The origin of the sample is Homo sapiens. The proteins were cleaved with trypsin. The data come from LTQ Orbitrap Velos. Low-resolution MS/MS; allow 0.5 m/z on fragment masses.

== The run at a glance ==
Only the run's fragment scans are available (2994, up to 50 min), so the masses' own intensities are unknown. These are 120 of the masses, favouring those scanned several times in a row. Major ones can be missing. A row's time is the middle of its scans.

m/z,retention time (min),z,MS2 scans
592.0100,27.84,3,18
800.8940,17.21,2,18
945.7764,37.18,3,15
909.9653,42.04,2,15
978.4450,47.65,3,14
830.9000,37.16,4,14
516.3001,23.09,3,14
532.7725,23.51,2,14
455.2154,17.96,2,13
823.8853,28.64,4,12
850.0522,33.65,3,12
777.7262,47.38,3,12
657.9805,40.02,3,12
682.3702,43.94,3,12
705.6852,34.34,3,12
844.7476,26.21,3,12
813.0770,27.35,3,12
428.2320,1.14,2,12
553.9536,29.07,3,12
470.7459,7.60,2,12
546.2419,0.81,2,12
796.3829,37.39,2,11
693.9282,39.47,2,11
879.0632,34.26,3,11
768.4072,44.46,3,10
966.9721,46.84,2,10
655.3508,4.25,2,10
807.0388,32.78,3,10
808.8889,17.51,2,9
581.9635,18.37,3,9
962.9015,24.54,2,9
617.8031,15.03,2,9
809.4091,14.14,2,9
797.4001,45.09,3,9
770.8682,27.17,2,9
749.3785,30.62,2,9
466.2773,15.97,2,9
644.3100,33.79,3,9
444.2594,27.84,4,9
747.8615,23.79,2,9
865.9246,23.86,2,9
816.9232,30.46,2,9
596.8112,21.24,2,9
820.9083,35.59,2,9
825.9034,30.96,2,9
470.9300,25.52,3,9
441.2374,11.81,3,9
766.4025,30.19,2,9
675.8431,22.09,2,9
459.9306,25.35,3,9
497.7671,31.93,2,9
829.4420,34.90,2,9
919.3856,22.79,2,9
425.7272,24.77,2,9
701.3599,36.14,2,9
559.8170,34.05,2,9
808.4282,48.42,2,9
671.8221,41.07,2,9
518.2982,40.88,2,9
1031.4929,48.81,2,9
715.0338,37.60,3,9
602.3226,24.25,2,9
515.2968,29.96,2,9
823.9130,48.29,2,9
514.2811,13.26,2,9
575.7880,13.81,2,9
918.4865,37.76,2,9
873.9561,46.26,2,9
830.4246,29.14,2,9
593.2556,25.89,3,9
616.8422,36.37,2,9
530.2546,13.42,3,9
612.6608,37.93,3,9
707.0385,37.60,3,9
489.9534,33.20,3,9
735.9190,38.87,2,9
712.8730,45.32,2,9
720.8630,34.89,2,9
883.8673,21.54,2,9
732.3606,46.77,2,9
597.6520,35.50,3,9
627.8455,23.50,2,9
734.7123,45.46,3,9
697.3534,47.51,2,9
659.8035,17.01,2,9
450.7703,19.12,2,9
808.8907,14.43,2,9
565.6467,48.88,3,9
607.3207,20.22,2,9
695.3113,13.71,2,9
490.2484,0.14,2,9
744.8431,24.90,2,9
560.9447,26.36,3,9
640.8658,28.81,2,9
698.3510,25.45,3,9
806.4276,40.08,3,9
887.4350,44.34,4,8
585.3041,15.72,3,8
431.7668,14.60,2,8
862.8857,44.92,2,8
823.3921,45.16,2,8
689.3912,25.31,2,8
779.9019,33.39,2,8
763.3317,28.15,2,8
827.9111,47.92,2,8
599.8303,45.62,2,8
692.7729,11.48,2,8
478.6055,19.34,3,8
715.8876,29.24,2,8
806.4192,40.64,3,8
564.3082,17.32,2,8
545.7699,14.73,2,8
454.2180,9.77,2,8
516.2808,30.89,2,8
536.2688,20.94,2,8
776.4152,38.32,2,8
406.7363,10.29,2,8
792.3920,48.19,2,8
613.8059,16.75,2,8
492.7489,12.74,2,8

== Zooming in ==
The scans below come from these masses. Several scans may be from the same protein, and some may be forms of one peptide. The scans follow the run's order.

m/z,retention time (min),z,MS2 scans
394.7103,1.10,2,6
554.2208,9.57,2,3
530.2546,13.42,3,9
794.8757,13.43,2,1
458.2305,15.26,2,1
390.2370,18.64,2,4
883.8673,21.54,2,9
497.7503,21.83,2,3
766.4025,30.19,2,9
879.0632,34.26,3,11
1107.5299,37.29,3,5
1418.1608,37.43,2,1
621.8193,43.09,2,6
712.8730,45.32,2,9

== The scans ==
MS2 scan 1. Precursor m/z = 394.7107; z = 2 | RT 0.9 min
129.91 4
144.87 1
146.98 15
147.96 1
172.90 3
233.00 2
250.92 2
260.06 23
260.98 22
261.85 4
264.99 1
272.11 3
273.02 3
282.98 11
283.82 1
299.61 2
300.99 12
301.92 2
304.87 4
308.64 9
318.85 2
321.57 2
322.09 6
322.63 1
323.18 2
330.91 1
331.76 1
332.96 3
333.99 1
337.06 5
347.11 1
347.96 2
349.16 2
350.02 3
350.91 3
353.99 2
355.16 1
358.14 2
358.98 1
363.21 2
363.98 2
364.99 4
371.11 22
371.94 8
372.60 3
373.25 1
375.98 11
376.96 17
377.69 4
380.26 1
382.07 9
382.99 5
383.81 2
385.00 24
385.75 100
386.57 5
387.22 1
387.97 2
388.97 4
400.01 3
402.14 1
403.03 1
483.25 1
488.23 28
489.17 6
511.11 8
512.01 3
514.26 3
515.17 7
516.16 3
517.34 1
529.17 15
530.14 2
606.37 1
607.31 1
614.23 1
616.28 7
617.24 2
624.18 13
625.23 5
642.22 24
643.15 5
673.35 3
Ranking:
  NGVEEIK, 50%
  SSPQEIK, 5%
The evidence is split between these peptides.
Fragment annotation, taking the likeliest candidate: [(129.91, "y1-NH3"), (146.98, "y1"), (260.06, "y2"), (371.11, "y3-H2O"), (382.07, "b4-H2O"), (385.75, "p-H2O^2"), (400.01, "b4"), (511.11, "b5-H2O"), (529.17, "b5"), (530.14, "b5 iso1"), (624.18, "b6-H2O"), (642.22, "b6"), (643.15, "b6 iso1")]

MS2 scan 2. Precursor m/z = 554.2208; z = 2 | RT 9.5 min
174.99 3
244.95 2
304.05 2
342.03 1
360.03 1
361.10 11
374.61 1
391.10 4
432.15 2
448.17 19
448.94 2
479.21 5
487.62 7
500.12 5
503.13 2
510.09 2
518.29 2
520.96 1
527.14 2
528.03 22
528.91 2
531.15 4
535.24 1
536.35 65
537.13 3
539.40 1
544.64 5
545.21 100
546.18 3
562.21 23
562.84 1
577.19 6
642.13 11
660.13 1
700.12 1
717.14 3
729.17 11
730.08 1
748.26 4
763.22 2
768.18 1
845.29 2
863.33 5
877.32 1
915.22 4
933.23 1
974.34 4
Ranking:
  EDDWNSGER, 99%
From: Immunoglobulin heavy constant mu (IGHM, P01871)
Fragment annotation: [(174.99, "y1"), (244.95, "b2"), (361.10, "y3"), (432.15, "y7^2"), (448.17, "y4"), (528.03, "b4-H2O"), (528.91, "b4-H2O iso1"), (545.21, "p-H2O^2"), (562.21, "y5"), (642.13, "b5-H2O"), (660.13, "b5"), (729.17, "b6-H2O"), (748.26, "y6"), (863.33, "y7"), (915.22, "b8-H2O"), (933.23, "b8")]

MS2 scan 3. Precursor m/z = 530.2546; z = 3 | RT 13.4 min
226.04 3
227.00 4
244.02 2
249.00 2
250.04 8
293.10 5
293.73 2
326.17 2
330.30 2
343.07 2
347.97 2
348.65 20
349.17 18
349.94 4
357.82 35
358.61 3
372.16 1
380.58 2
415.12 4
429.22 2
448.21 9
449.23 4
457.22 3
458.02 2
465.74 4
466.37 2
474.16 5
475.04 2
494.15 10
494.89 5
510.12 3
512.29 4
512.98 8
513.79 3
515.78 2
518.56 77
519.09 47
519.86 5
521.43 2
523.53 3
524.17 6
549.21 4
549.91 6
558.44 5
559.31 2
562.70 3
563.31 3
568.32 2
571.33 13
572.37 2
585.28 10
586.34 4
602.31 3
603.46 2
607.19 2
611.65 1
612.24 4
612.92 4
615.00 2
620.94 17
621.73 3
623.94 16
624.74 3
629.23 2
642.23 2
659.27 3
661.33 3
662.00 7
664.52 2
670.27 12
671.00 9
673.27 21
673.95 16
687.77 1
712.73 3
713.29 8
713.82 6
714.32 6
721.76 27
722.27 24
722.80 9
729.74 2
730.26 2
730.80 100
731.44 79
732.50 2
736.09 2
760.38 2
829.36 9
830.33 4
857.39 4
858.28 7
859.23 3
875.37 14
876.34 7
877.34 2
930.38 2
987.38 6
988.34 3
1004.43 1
Ranking:
  KDVMQGTDEHVVCK, 99%
From: Immunoglobulin heavy constant mu (IGHM, P01871)
Fragment annotation: [(226.04, "b2-H2O"), (250.04, "y2"), (326.17, "b3-NH3"), (349.17, "y3"), (357.82, "y6^2"), (415.12, "y7^2"), (448.21, "y4"), (465.74, "y8^2"), (474.16, "b4"), (475.04, "b4 iso1"), (571.33, "b10^2"), (585.28, "y5"), (586.34, "y5 iso1"), (602.31, "b5"), (620.94, "b11^2"), (623.94, "y11^2"), (659.27, "b6"), (670.27, "b12^2"), (673.27, "y12^2"), (721.76, "b13^2 or y13-H2O^2"), (730.80, "y13^2"), (760.38, "b7"), (829.36, "y7"), (830.33, "y7 iso1"), (857.39, "b8-H2O"), (875.37, "b8"), (876.34, "b8 iso1"), (930.38, "y8"), (987.38, "y9"), (988.34, "y9 iso1"), (1004.43, "b9")]

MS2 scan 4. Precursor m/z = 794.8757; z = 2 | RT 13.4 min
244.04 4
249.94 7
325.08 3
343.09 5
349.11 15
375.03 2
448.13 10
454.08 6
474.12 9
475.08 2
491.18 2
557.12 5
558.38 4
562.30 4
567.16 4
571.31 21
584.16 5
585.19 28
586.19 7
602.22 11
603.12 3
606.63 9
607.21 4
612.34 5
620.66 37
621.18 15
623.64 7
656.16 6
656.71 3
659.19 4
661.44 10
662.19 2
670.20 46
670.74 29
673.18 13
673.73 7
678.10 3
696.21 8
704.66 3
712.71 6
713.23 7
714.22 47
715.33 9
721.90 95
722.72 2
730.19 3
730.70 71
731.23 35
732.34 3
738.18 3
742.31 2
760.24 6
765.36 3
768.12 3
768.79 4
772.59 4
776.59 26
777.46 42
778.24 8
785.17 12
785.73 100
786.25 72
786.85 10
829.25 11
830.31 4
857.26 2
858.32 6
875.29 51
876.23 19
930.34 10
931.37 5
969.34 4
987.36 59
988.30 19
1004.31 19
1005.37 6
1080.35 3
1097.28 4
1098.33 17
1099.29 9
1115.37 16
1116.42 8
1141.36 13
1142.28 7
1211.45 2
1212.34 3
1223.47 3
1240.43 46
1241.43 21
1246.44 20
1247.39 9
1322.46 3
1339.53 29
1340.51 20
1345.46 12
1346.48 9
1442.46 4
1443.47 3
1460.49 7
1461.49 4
The same neutral mass as scan 3, at another charge and at about the same time. The peaks in common include scan 3's y3, y4, y7, y8, y9, y11^2, y12^2 and y13^2.
Ranking:
  KDVMQGTDEHVVCK, 99%
From: Immunoglobulin heavy constant mu (IGHM, P01871)
Fragment annotation: [(244.04, "b2"), (249.94, "y2"), (325.08, "b3-H2O"), (343.09, "b3"), (349.11, "y3"), (448.13, "y4"), (474.12, "b4"), (475.08, "b4 iso1"), (567.16, "y5-H2O"), (571.31, "b10^2"), (584.16, "b5-H2O"), (585.19, "y5 or b5-NH3"), (602.22, "b5"), (603.12, "b5 iso1"), (620.66, "b11^2"), (623.64, "y11^2"), (659.19, "b6"), (670.20, "b12^2"), (673.18, "y12^2"), (696.21, "y6-H2O"), (714.22, "y6"), (715.33, "y6 iso1"), (721.90, "b13^2 or y13-H2O^2"), (730.70, "y13^2"), (742.31, "b7-H2O"), (760.24, "b7"), (785.73, "p-H2O^2"), (829.25, "y7"), (830.31, "y7 iso1"), (857.26, "b8-H2O"), (858.32, "b8-NH3"), (875.29, "b8"), (876.23, "b8 iso1"), (930.34, "y8"), (931.37, "y8 iso1"), (969.34, "y9-H2O"), (987.36, "y9"), (988.30, "y9 iso1"), (1004.31, "b9"), (1005.37, "b9 iso1"), (1098.33, "y10-NH3"), (1099.29, "y10-NH3 iso1"), (1115.37, "y10"), (1116.42, "y10 iso1"), (1141.36, "b10"), (1142.28, "b10 iso1"), (1223.47, "b11-NH3"), (1240.43, "b11"), (1241.43, "b11 iso1"), (1246.44, "y11"), (1247.39, "y11 iso1"), (1322.46, "b12-NH3"), (1339.53, "b12"), (1340.51, "b12 iso1"), (1345.46, "y12"), (1346.48, "y12 iso1"), (1460.49, "y13"), (1461.49, "y13 iso1")]

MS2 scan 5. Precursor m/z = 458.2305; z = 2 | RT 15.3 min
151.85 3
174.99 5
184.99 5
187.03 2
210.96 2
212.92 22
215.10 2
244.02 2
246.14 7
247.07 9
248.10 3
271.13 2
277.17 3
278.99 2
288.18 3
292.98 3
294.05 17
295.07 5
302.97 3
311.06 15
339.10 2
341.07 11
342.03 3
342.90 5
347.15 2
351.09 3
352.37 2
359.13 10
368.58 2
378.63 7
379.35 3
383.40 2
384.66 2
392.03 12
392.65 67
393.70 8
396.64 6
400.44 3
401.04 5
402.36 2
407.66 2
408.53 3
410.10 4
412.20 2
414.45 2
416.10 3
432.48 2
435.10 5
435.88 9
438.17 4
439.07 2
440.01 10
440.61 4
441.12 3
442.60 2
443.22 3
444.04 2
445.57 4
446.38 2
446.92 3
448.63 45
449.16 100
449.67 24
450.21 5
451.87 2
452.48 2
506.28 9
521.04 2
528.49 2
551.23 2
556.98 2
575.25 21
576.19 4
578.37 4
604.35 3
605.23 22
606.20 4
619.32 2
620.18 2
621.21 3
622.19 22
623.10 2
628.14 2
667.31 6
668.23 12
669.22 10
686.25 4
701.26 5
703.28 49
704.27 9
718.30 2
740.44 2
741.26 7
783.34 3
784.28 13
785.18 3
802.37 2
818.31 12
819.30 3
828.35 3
Ranking:
  PDQDTAIR, 95%
From: Immunoglobulin heavy constant mu (IGHM, P01871) (or a close relative)
Fragment annotation: [(174.99, "y1"), (184.99, "a2"), (212.92, "b2"), (271.13, "y2-NH3"), (341.07, "b3"), (359.13, "y3"), (438.17, "b4-H2O"), (443.22, "y4-NH3"), (449.16, "p-H2O^2"), (575.25, "y5"), (576.19, "y5 iso1"), (628.14, "b6"), (686.25, "y6-NH3"), (703.28, "y6"), (704.27, "y6 iso1"), (741.26, "b7"), (818.31, "y7"), (819.30, "y7 iso1")]

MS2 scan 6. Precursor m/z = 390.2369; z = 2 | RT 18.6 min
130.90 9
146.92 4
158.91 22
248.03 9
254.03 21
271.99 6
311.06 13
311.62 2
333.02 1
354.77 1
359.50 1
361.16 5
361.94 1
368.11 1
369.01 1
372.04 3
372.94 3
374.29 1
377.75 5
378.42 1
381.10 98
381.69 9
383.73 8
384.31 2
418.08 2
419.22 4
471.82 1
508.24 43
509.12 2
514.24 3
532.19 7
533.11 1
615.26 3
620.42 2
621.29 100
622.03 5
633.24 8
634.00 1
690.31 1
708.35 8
Ranking:
  ASIFLTK, 99%
From: Immunoglobulin heavy constant mu (IGHM, P01871) (or a close relative)
Fragment annotation: [(130.90, "a2"), (146.92, "y1"), (158.91, "b2"), (248.03, "y2"), (254.03, "b3-H2O"), (271.99, "b3"), (311.06, "y5^2"), (361.16, "y3"), (381.10, "p-H2O^2"), (419.22, "b4"), (508.24, "y4"), (509.12, "y4 iso1"), (514.24, "b5-H2O"), (532.19, "b5"), (533.11, "b5 iso1"), (615.26, "b6-H2O"), (621.29, "y5"), (633.24, "b6"), (708.35, "y6")]

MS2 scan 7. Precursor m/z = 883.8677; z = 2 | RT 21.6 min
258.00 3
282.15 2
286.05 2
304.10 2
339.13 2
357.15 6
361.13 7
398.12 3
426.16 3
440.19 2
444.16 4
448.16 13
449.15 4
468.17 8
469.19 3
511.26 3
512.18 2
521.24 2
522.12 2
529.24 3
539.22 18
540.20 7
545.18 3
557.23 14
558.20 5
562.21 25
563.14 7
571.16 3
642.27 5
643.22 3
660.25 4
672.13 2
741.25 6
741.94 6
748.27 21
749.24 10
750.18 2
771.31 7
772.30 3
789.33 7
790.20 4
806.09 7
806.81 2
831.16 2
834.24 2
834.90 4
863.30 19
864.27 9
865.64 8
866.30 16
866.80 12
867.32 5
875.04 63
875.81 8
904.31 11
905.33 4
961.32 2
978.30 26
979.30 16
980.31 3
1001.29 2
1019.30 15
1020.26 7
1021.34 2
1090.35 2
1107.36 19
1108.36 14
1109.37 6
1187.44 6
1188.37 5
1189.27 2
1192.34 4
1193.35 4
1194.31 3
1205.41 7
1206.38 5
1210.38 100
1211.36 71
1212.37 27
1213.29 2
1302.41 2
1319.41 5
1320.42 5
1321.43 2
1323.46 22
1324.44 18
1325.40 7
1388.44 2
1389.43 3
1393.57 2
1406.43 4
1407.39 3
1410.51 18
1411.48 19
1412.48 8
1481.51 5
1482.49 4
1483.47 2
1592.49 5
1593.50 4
Relative to scan 2, this peptide measures about 659.29 Da heavier. Recurring here: that scan's y3, y4, y5, y6 and y7. Shifted by that mass: scan 2's b2 to 904.31 (b9 here), b5 to 1319.41 (b12 here).
Ranking:
  VGEASICEDDWNSGER, 99%
From: Immunoglobulin heavy constant mu (IGHM, P01871)
Fragment annotation: [(258.00, "a3"), (304.10, "y2"), (339.13, "b4-H2O"), (357.15, "b4"), (361.13, "y3"), (426.16, "b5-H2O"), (444.16, "b5"), (448.16, "y4"), (449.15, "y4 iso1"), (529.24, "a6"), (539.22, "b6-H2O"), (557.23, "b6"), (558.20, "b6 iso1"), (562.21, "y5"), (563.14, "y5 iso1"), (642.27, "b7-H2O"), (660.25, "b7"), (741.25, "y13^2"), (748.27, "y6"), (749.24, "y6 iso1"), (771.31, "b8-H2O"), (772.30, "b8-H2O iso1"), (789.33, "b8"), (790.20, "b8 iso1"), (834.24, "y15^2"), (863.30, "y7"), (864.27, "y7 iso1"), (875.04, "p-H2O^2"), (904.31, "b9"), (905.33, "b9 iso1"), (961.32, "y8-NH3"), (978.30, "y8"), (979.30, "y8 iso1"), (1001.29, "b10-H2O"), (1019.30, "b10"), (1020.26, "b10 iso1"), (1090.35, "y9-NH3"), (1107.36, "y9"), (1108.36, "y9 iso1"), (1187.44, "b11-H2O"), (1188.37, "b11-H2O iso1"), (1192.34, "y10-H2O"), (1205.41, "b11"), (1206.38, "b11 iso1"), (1210.38, "y10"), (1211.36, "y10 iso1"), (1302.41, "b12-NH3"), (1319.41, "b12"), (1320.42, "b12 iso1"), (1323.46, "y11"), (1324.44, "y11 iso1"), (1388.44, "b13-H2O"), (1389.43, "b13-NH3"), (1406.43, "b13"), (1407.39, "b13 iso1"), (1410.51, "y12"), (1411.48, "y12 iso1"), (1481.51, "y13"), (1482.49, "y13 iso1")]

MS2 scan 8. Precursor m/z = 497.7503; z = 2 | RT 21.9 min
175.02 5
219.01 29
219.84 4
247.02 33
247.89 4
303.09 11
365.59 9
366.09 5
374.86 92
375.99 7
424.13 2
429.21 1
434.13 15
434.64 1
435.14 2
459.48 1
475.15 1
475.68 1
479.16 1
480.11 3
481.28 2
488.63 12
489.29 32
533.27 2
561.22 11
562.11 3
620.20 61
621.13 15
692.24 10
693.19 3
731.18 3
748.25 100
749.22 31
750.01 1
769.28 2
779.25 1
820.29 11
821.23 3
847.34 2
Ranking:
  FVQWMQR, 99%
From: Immunoglobulin heavy constant mu (IGHM, P01871) (or a close relative)
Fragment annotation: [(175.02, "y1"), (219.01, "a2"), (247.02, "b2"), (303.09, "y2"), (374.86, "y5^2"), (434.13, "y3"), (488.63, "p-H2O^2"), (533.27, "a4"), (561.22, "b4"), (562.11, "b4 iso1"), (620.20, "y4"), (621.13, "y4 iso1"), (692.24, "b5"), (693.19, "b5 iso1"), (731.18, "y5-NH3"), (748.25, "y5"), (749.22, "y5 iso1"), (820.29, "b6"), (821.23, "b6 iso1")]

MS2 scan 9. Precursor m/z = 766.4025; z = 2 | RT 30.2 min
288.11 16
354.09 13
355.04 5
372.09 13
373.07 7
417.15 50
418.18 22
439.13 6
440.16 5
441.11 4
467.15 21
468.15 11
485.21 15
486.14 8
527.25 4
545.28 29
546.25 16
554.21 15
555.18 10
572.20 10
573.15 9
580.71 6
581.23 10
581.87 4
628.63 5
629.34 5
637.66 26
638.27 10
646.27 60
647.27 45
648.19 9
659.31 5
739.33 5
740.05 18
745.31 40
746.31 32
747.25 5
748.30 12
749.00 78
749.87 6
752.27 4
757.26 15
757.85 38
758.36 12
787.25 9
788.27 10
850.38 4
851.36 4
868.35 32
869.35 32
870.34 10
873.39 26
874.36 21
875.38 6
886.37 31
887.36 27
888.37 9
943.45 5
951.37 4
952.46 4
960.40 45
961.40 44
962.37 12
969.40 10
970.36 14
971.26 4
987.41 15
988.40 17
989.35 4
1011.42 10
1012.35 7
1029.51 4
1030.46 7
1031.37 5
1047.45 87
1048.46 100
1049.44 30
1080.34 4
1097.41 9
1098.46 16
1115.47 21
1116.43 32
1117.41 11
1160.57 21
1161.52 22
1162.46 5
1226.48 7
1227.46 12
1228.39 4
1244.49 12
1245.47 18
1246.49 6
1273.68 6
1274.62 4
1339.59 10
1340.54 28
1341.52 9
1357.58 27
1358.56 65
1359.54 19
Ranking:
  EELLSSQVTQELR, 99%
From: Apolipoprotein E (APOE, P02649)
Fragment annotation: [(288.11, "y2"), (354.09, "b3-H2O"), (372.09, "b3"), (417.15, "y3"), (467.15, "b4-H2O"), (485.21, "b4"), (527.25, "y4-H2O"), (545.28, "y4"), (554.21, "b5-H2O"), (572.20, "b5"), (580.71, "y10^2"), (629.34, "y5-NH3"), (646.27, "y5"), (659.31, "b6"), (745.31, "y6"), (757.26, "p-H2O^2"), (787.25, "b7"), (868.35, "b8-H2O"), (869.35, "b8-NH3"), (870.34, "b8-NH3 iso1"), (873.39, "y7"), (886.37, "b8"), (943.45, "y8-NH3"), (960.40, "y8"), (969.40, "b9-H2O"), (970.36, "b9-NH3"), (971.26, "b9-NH3 iso1"), (987.41, "b9"), (1029.51, "y9-H2O"), (1030.46, "y9-NH3"), (1031.37, "y9-NH3 iso1"), (1047.45, "y9"), (1097.41, "b10-H2O"), (1098.46, "b10-NH3"), (1115.47, "b10"), (1160.57, "y10"), (1226.48, "b11-H2O"), (1227.46, "b11-NH3"), (1228.39, "b11-NH3 iso1"), (1244.49, "b11"), (1273.68, "y11"), (1274.62, "y11 iso1"), (1339.59, "b12-H2O"), (1340.54, "b12-NH3"), (1341.52, "b12-NH3 iso1"), (1357.58, "b12")]

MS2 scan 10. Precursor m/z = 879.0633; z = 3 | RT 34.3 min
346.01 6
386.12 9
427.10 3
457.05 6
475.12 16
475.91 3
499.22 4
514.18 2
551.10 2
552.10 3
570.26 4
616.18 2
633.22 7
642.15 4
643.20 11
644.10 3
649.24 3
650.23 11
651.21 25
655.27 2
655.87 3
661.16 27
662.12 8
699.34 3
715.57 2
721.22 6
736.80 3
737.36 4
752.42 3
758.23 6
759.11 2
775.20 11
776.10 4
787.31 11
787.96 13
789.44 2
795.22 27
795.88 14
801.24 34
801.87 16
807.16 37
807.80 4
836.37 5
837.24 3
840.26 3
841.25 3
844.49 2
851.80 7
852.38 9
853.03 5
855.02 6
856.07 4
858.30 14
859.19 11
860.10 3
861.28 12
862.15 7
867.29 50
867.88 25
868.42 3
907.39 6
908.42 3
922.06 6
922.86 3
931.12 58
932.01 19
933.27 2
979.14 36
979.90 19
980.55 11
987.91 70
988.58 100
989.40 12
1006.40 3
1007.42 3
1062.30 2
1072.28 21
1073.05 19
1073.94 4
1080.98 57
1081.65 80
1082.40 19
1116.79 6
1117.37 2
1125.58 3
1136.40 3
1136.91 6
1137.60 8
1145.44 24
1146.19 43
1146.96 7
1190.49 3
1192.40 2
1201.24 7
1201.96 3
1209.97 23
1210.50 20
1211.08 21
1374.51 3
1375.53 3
Ranking:
  SEEEWNTGETYTCVVAHEALPNR, 99%
From: Immunoglobulin heavy constant mu (IGHM, P01871)
Fragment annotation: [(346.01, "b3"), (386.12, "y3"), (475.12, "b4"), (499.22, "y4"), (570.26, "y5"), (643.20, "b5-H2O"), (644.10, "b5-H2O iso1"), (661.16, "b5"), (662.12, "b5 iso1"), (699.34, "y6"), (775.20, "b6"), (776.10, "b6 iso1"), (787.31, "y14^2"), (807.16, "y21^3"), (836.37, "y7"), (837.24, "y7 iso1"), (852.38, "y15^2"), (858.30, "b7-H2O"), (907.39, "y8"), (908.42, "y8 iso1"), (931.12, "y17^2"), (933.27, "b8"), (979.14, "y18-H2O^2"), (987.91, "y18^2"), (1006.40, "y9"), (1007.42, "y9 iso1"), (1062.30, "b9"), (1080.98, "y19^2"), (1125.58, "b20^2"), (1145.44, "b10-H2O or y20^2"), (1209.97, "y21^2")]

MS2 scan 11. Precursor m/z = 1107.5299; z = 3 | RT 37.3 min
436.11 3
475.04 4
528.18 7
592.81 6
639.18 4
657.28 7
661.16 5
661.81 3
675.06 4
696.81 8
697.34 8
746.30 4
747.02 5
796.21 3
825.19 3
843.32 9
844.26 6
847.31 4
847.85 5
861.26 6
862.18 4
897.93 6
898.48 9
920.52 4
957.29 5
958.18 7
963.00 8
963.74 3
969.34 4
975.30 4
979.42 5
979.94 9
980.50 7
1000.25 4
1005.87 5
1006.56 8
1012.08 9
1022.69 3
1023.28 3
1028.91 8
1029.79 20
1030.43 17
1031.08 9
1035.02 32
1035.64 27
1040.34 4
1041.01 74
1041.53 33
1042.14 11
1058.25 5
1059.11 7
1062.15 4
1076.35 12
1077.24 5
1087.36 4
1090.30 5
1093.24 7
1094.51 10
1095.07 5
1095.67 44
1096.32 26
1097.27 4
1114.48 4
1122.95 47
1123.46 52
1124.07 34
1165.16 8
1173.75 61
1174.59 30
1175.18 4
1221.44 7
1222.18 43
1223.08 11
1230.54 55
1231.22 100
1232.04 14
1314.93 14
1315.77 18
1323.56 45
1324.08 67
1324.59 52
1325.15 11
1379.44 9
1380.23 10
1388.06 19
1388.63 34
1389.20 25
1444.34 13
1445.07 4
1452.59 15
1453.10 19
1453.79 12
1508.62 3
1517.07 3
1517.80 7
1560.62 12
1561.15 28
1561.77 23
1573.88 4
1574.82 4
Ranking:
  TVSEEEWNTGETYTCVVAHEALPNRVTER, 90%
From: Immunoglobulin heavy constant mu (IGHM, P01871)
Fragment annotation: [(657.28, "b6-H2O"), (696.81, "y12^2"), (796.21, "y14^2"), (843.32, "b7-H2O"), (844.26, "b7-H2O iso1"), (861.26, "b7"), (862.18, "b7 iso1"), (897.93, "y16^2"), (975.30, "b8"), (979.94, "y17^2"), (1012.08, "y26^3"), (1030.43, "y18^2"), (1041.01, "y27^3"), (1076.35, "b9"), (1077.24, "b9 iso1"), (1094.51, "y19^2"), (1123.46, "y20^2"), (1173.75, "y21^2"), (1230.54, "y22^2"), (1324.08, "y23^2"), (1388.63, "y24^2"), (1453.10, "y25^2"), (1561.15, "y27^2")]

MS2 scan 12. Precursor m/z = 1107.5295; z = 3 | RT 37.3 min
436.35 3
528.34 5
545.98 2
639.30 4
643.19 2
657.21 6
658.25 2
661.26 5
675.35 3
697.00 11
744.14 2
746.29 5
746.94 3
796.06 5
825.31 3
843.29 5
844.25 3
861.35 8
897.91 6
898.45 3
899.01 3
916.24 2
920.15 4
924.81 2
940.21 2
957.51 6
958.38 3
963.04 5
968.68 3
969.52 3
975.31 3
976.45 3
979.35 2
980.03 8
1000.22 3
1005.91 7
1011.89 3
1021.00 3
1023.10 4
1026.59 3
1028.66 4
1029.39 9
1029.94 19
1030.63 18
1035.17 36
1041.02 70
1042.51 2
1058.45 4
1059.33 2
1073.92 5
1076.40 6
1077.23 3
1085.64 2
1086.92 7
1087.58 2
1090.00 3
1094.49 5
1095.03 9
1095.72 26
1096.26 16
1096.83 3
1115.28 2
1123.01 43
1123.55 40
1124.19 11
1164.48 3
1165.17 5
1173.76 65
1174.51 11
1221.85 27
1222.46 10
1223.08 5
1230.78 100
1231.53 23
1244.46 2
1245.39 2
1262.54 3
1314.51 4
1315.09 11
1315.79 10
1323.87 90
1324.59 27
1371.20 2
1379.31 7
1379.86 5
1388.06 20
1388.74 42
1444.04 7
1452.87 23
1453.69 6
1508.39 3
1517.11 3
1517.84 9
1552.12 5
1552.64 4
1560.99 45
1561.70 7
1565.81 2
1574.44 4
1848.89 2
Same precursor as scan 11 and at about the same time. The peaks in common include scan 11's y18^2, y20^2, y21^2, y22^2, y23^2, y25^2, y27^2 and y27^3.
Ranking:
  TVSEEEWNTGETYTCVVAHEALPNRVTER, 90%
From: Immunoglobulin heavy constant mu (IGHM, P01871)
Fragment annotation: [(657.21, "b6-H2O"), (658.25, "b6-H2O iso1"), (675.35, "b6"), (697.00, "y12^2"), (796.06, "y14^2"), (843.29, "b7-H2O"), (844.25, "b7-H2O iso1"), (861.35, "b7"), (897.91, "y16^2"), (975.31, "b8"), (1029.94, "y18^2"), (1041.02, "y27^3"), (1058.45, "b9-H2O"), (1076.40, "b9"), (1077.23, "b9 iso1"), (1095.03, "y19^2"), (1123.01, "y20^2"), (1173.76, "y21^2"), (1221.85, "y22-H2O^2"), (1230.78, "y22^2"), (1244.46, "b11-H2O"), (1245.39, "b11-H2O iso1"), (1262.54, "b11"), (1315.09, "y23-NH3^2 or y23-H2O^2"), (1323.87, "y23^2"), (1388.06, "y24^2"), (1452.87, "y25^2"), (1517.11, "y26^2"), (1560.99, "y27^2")]

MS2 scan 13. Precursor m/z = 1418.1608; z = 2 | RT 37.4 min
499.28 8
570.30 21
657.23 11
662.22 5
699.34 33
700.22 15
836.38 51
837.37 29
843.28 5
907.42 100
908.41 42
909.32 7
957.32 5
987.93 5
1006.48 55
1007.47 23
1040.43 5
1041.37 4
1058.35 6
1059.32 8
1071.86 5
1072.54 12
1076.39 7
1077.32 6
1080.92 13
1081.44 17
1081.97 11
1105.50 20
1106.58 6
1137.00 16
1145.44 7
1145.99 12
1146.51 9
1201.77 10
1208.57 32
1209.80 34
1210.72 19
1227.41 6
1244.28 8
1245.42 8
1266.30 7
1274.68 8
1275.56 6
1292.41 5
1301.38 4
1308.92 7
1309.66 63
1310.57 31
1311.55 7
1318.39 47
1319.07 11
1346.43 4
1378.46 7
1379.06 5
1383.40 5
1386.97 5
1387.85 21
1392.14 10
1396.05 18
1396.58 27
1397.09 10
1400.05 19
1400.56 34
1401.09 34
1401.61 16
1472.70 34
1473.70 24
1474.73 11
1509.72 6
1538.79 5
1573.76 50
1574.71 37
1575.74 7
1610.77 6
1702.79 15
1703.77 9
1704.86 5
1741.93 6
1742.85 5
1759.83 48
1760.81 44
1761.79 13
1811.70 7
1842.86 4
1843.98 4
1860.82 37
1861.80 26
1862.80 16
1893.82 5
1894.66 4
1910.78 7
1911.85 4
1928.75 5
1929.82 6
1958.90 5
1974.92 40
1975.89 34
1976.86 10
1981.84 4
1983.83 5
Compared with scan 10, the neutral mass is about 200.14 Da heavier. Shared peaks include scan 10's y4, y5, y6, y7, y8, y9, y18^2 and y19^2.
Ranking:
  TVSEEEWNTGETYTCVVAHEALPNR, 90%
From: Immunoglobulin heavy constant mu (IGHM, P01871)
Fragment annotation: [(499.28, "y4"), (570.30, "y5"), (657.23, "b6-H2O"), (699.34, "y6"), (700.22, "y6 iso1"), (836.38, "y7"), (837.37, "y7 iso1"), (843.28, "b7-H2O"), (907.42, "y8"), (908.41, "y8 iso1"), (957.32, "b8-H2O"), (987.93, "y18^2"), (1006.48, "y9"), (1007.47, "y9 iso1"), (1058.35, "b9-H2O"), (1059.32, "b9-NH3"), (1076.39, "b9"), (1077.32, "b9 iso1"), (1081.44, "y19^2"), (1105.50, "y10"), (1106.58, "y10 iso1"), (1145.99, "y20^2"), (1208.57, "y11"), (1274.68, "y22^2"), (1309.66, "y12"), (1310.57, "y12 iso1"), (1318.39, "y23^2"), (1346.43, "b12-NH3"), (1472.70, "y13"), (1473.70, "y13 iso1"), (1573.76, "y14"), (1574.71, "y14 iso1"), (1610.77, "b14-NH3"), (1702.79, "y15"), (1703.77, "y15 iso1"), (1741.93, "y16-H2O"), (1759.83, "y16"), (1760.81, "y16 iso1"), (1811.70, "b16-H2O"), (1842.86, "y17-H2O"), (1843.98, "y17-H2O iso1"), (1860.82, "y17"), (1861.80, "y17 iso1"), (1910.78, "b17-H2O"), (1928.75, "b17"), (1929.82, "b17 iso1"), (1974.92, "y18"), (1975.89, "y18 iso1"), (1981.84, "b18-H2O")]

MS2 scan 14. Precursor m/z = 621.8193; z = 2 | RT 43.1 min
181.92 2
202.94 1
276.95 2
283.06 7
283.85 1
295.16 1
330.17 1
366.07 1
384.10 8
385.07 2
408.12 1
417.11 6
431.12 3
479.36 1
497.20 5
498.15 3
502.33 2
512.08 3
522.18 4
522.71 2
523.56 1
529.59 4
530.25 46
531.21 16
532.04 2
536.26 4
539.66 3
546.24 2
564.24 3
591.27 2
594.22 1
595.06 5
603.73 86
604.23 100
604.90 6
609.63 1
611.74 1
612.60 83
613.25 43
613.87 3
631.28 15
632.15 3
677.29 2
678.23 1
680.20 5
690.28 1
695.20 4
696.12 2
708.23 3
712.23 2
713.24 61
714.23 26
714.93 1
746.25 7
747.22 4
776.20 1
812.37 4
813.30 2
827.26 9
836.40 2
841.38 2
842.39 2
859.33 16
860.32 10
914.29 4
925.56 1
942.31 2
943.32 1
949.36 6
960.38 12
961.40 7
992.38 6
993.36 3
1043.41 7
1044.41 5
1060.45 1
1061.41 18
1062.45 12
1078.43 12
Ranking:
  LTCLVTDLTTY, 99%
From: Immunoglobulin heavy constant mu (IGHM, P01871) (or a close relative)
Fragment annotation: [(181.92, "y1"), (283.06, "y2"), (384.10, "y3"), (385.07, "y3 iso1"), (431.12, "b4"), (497.20, "y4"), (530.25, "b5"), (531.21, "b5 iso1"), (612.60, "p-H2O^2"), (631.28, "b6"), (632.15, "b6 iso1"), (695.20, "y6-H2O"), (696.12, "y6-H2O iso1"), (713.24, "y6"), (714.23, "y6 iso1"), (746.25, "b7"), (747.22, "b7 iso1"), (812.37, "y7"), (813.30, "y7 iso1"), (859.33, "b8"), (860.32, "b8 iso1"), (960.38, "b9"), (961.40, "b9 iso1"), (1043.41, "b10-H2O"), (1044.41, "b10-H2O iso1"), (1061.41, "b10"), (1062.45, "b10 iso1")]

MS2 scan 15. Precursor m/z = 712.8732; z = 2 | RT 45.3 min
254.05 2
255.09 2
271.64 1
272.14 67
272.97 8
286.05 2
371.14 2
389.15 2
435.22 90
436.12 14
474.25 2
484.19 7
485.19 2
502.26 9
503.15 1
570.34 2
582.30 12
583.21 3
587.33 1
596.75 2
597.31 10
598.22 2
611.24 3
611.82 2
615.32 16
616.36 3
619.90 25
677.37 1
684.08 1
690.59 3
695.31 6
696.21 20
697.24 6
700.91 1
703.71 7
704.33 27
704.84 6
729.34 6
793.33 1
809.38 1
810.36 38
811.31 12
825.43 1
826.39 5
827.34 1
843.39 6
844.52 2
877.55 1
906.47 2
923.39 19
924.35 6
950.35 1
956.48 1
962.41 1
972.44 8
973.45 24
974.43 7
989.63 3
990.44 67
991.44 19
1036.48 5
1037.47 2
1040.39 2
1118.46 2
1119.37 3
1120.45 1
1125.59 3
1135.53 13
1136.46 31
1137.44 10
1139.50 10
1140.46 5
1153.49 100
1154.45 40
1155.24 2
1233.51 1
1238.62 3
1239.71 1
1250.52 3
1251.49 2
Ranking:
  SVVCLLNNFYPR, 99%
From: Immunoglobulin kappa constant (IGKC, P01834) (or a close relative)
Fragment annotation: [(272.14, "y2"), (286.05, "b3"), (389.15, "b4"), (435.22, "y3"), (436.12, "y3 iso1"), (484.19, "b5-H2O"), (502.26, "b5"), (503.15, "b5 iso1"), (570.34, "y9^2"), (582.30, "y4"), (583.21, "y4 iso1"), (597.31, "b6-H2O"), (598.22, "b6-H2O iso1"), (615.32, "b6"), (616.36, "b6 iso1"), (619.90, "y10^2"), (696.21, "y5"), (697.24, "y5 iso1"), (729.34, "b7"), (810.36, "y6"), (811.31, "y6 iso1"), (826.39, "b8-NH3"), (827.34, "b8-NH3 iso1"), (843.39, "b8"), (844.52, "b8 iso1"), (923.39, "y7"), (924.35, "y7 iso1"), (972.44, "b9-H2O"), (973.45, "b9-NH3"), (974.43, "b9-NH3 iso1"), (990.44, "b9"), (991.44, "b9 iso1"), (1036.48, "y8"), (1037.47, "y8 iso1"), (1125.59, "a10"), (1135.53, "b10-H2O"), (1136.46, "b10-NH3"), (1137.44, "b10-NH3 iso1"), (1139.50, "y9"), (1140.46, "y9 iso1"), (1153.49, "b10"), (1154.45, "b10 iso1"), (1238.62, "y10"), (1239.71, "y10 iso1"), (1250.52, "b11"), (1251.49, "b11 iso1")]

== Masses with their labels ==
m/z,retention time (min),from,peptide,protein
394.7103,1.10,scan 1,NGVEEIK (uncertain),-
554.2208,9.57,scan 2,EDDWNSGER,IGHM
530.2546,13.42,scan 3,KDVMQGTDEHVVCK,IGHM
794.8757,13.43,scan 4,KDVMQGTDEHVVCK,IGHM
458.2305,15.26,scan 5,PDQDTAIR,IGHM (or a close relative)
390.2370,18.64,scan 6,ASIFLTK,IGHM (or a close relative)
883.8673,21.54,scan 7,VGEASICEDDWNSGER,IGHM
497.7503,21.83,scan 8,FVQWMQR,IGHM (or a close relative)
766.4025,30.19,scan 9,EELLSSQVTQELR,APOE
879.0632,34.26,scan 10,SEEEWNTGETYTCVVAHEALPNR,IGHM
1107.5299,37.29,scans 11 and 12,TVSEEEWNTGETYTCVVAHEALPNRVTER,IGHM
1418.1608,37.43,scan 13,TVSEEEWNTGETYTCVVAHEALPNR,IGHM
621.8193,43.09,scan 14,LTCLVTDLTTY,IGHM (or a close relative)
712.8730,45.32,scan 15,SVVCLLNNFYPR,IGKC (or a close relative)

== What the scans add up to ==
- Scans 2, 3, 4, 5, 6, 7, 8, 10, 11, 12, 13 and 14: 10 peptides of Immunoglobulin heavy constant mu (IGHM, P01871). These scans cover residues 76-89, 216-223, 232-238, 242-252, 285-300, 362-368 and 399-427 of its 474 residues. 4 of the peptides could also come from a close relative.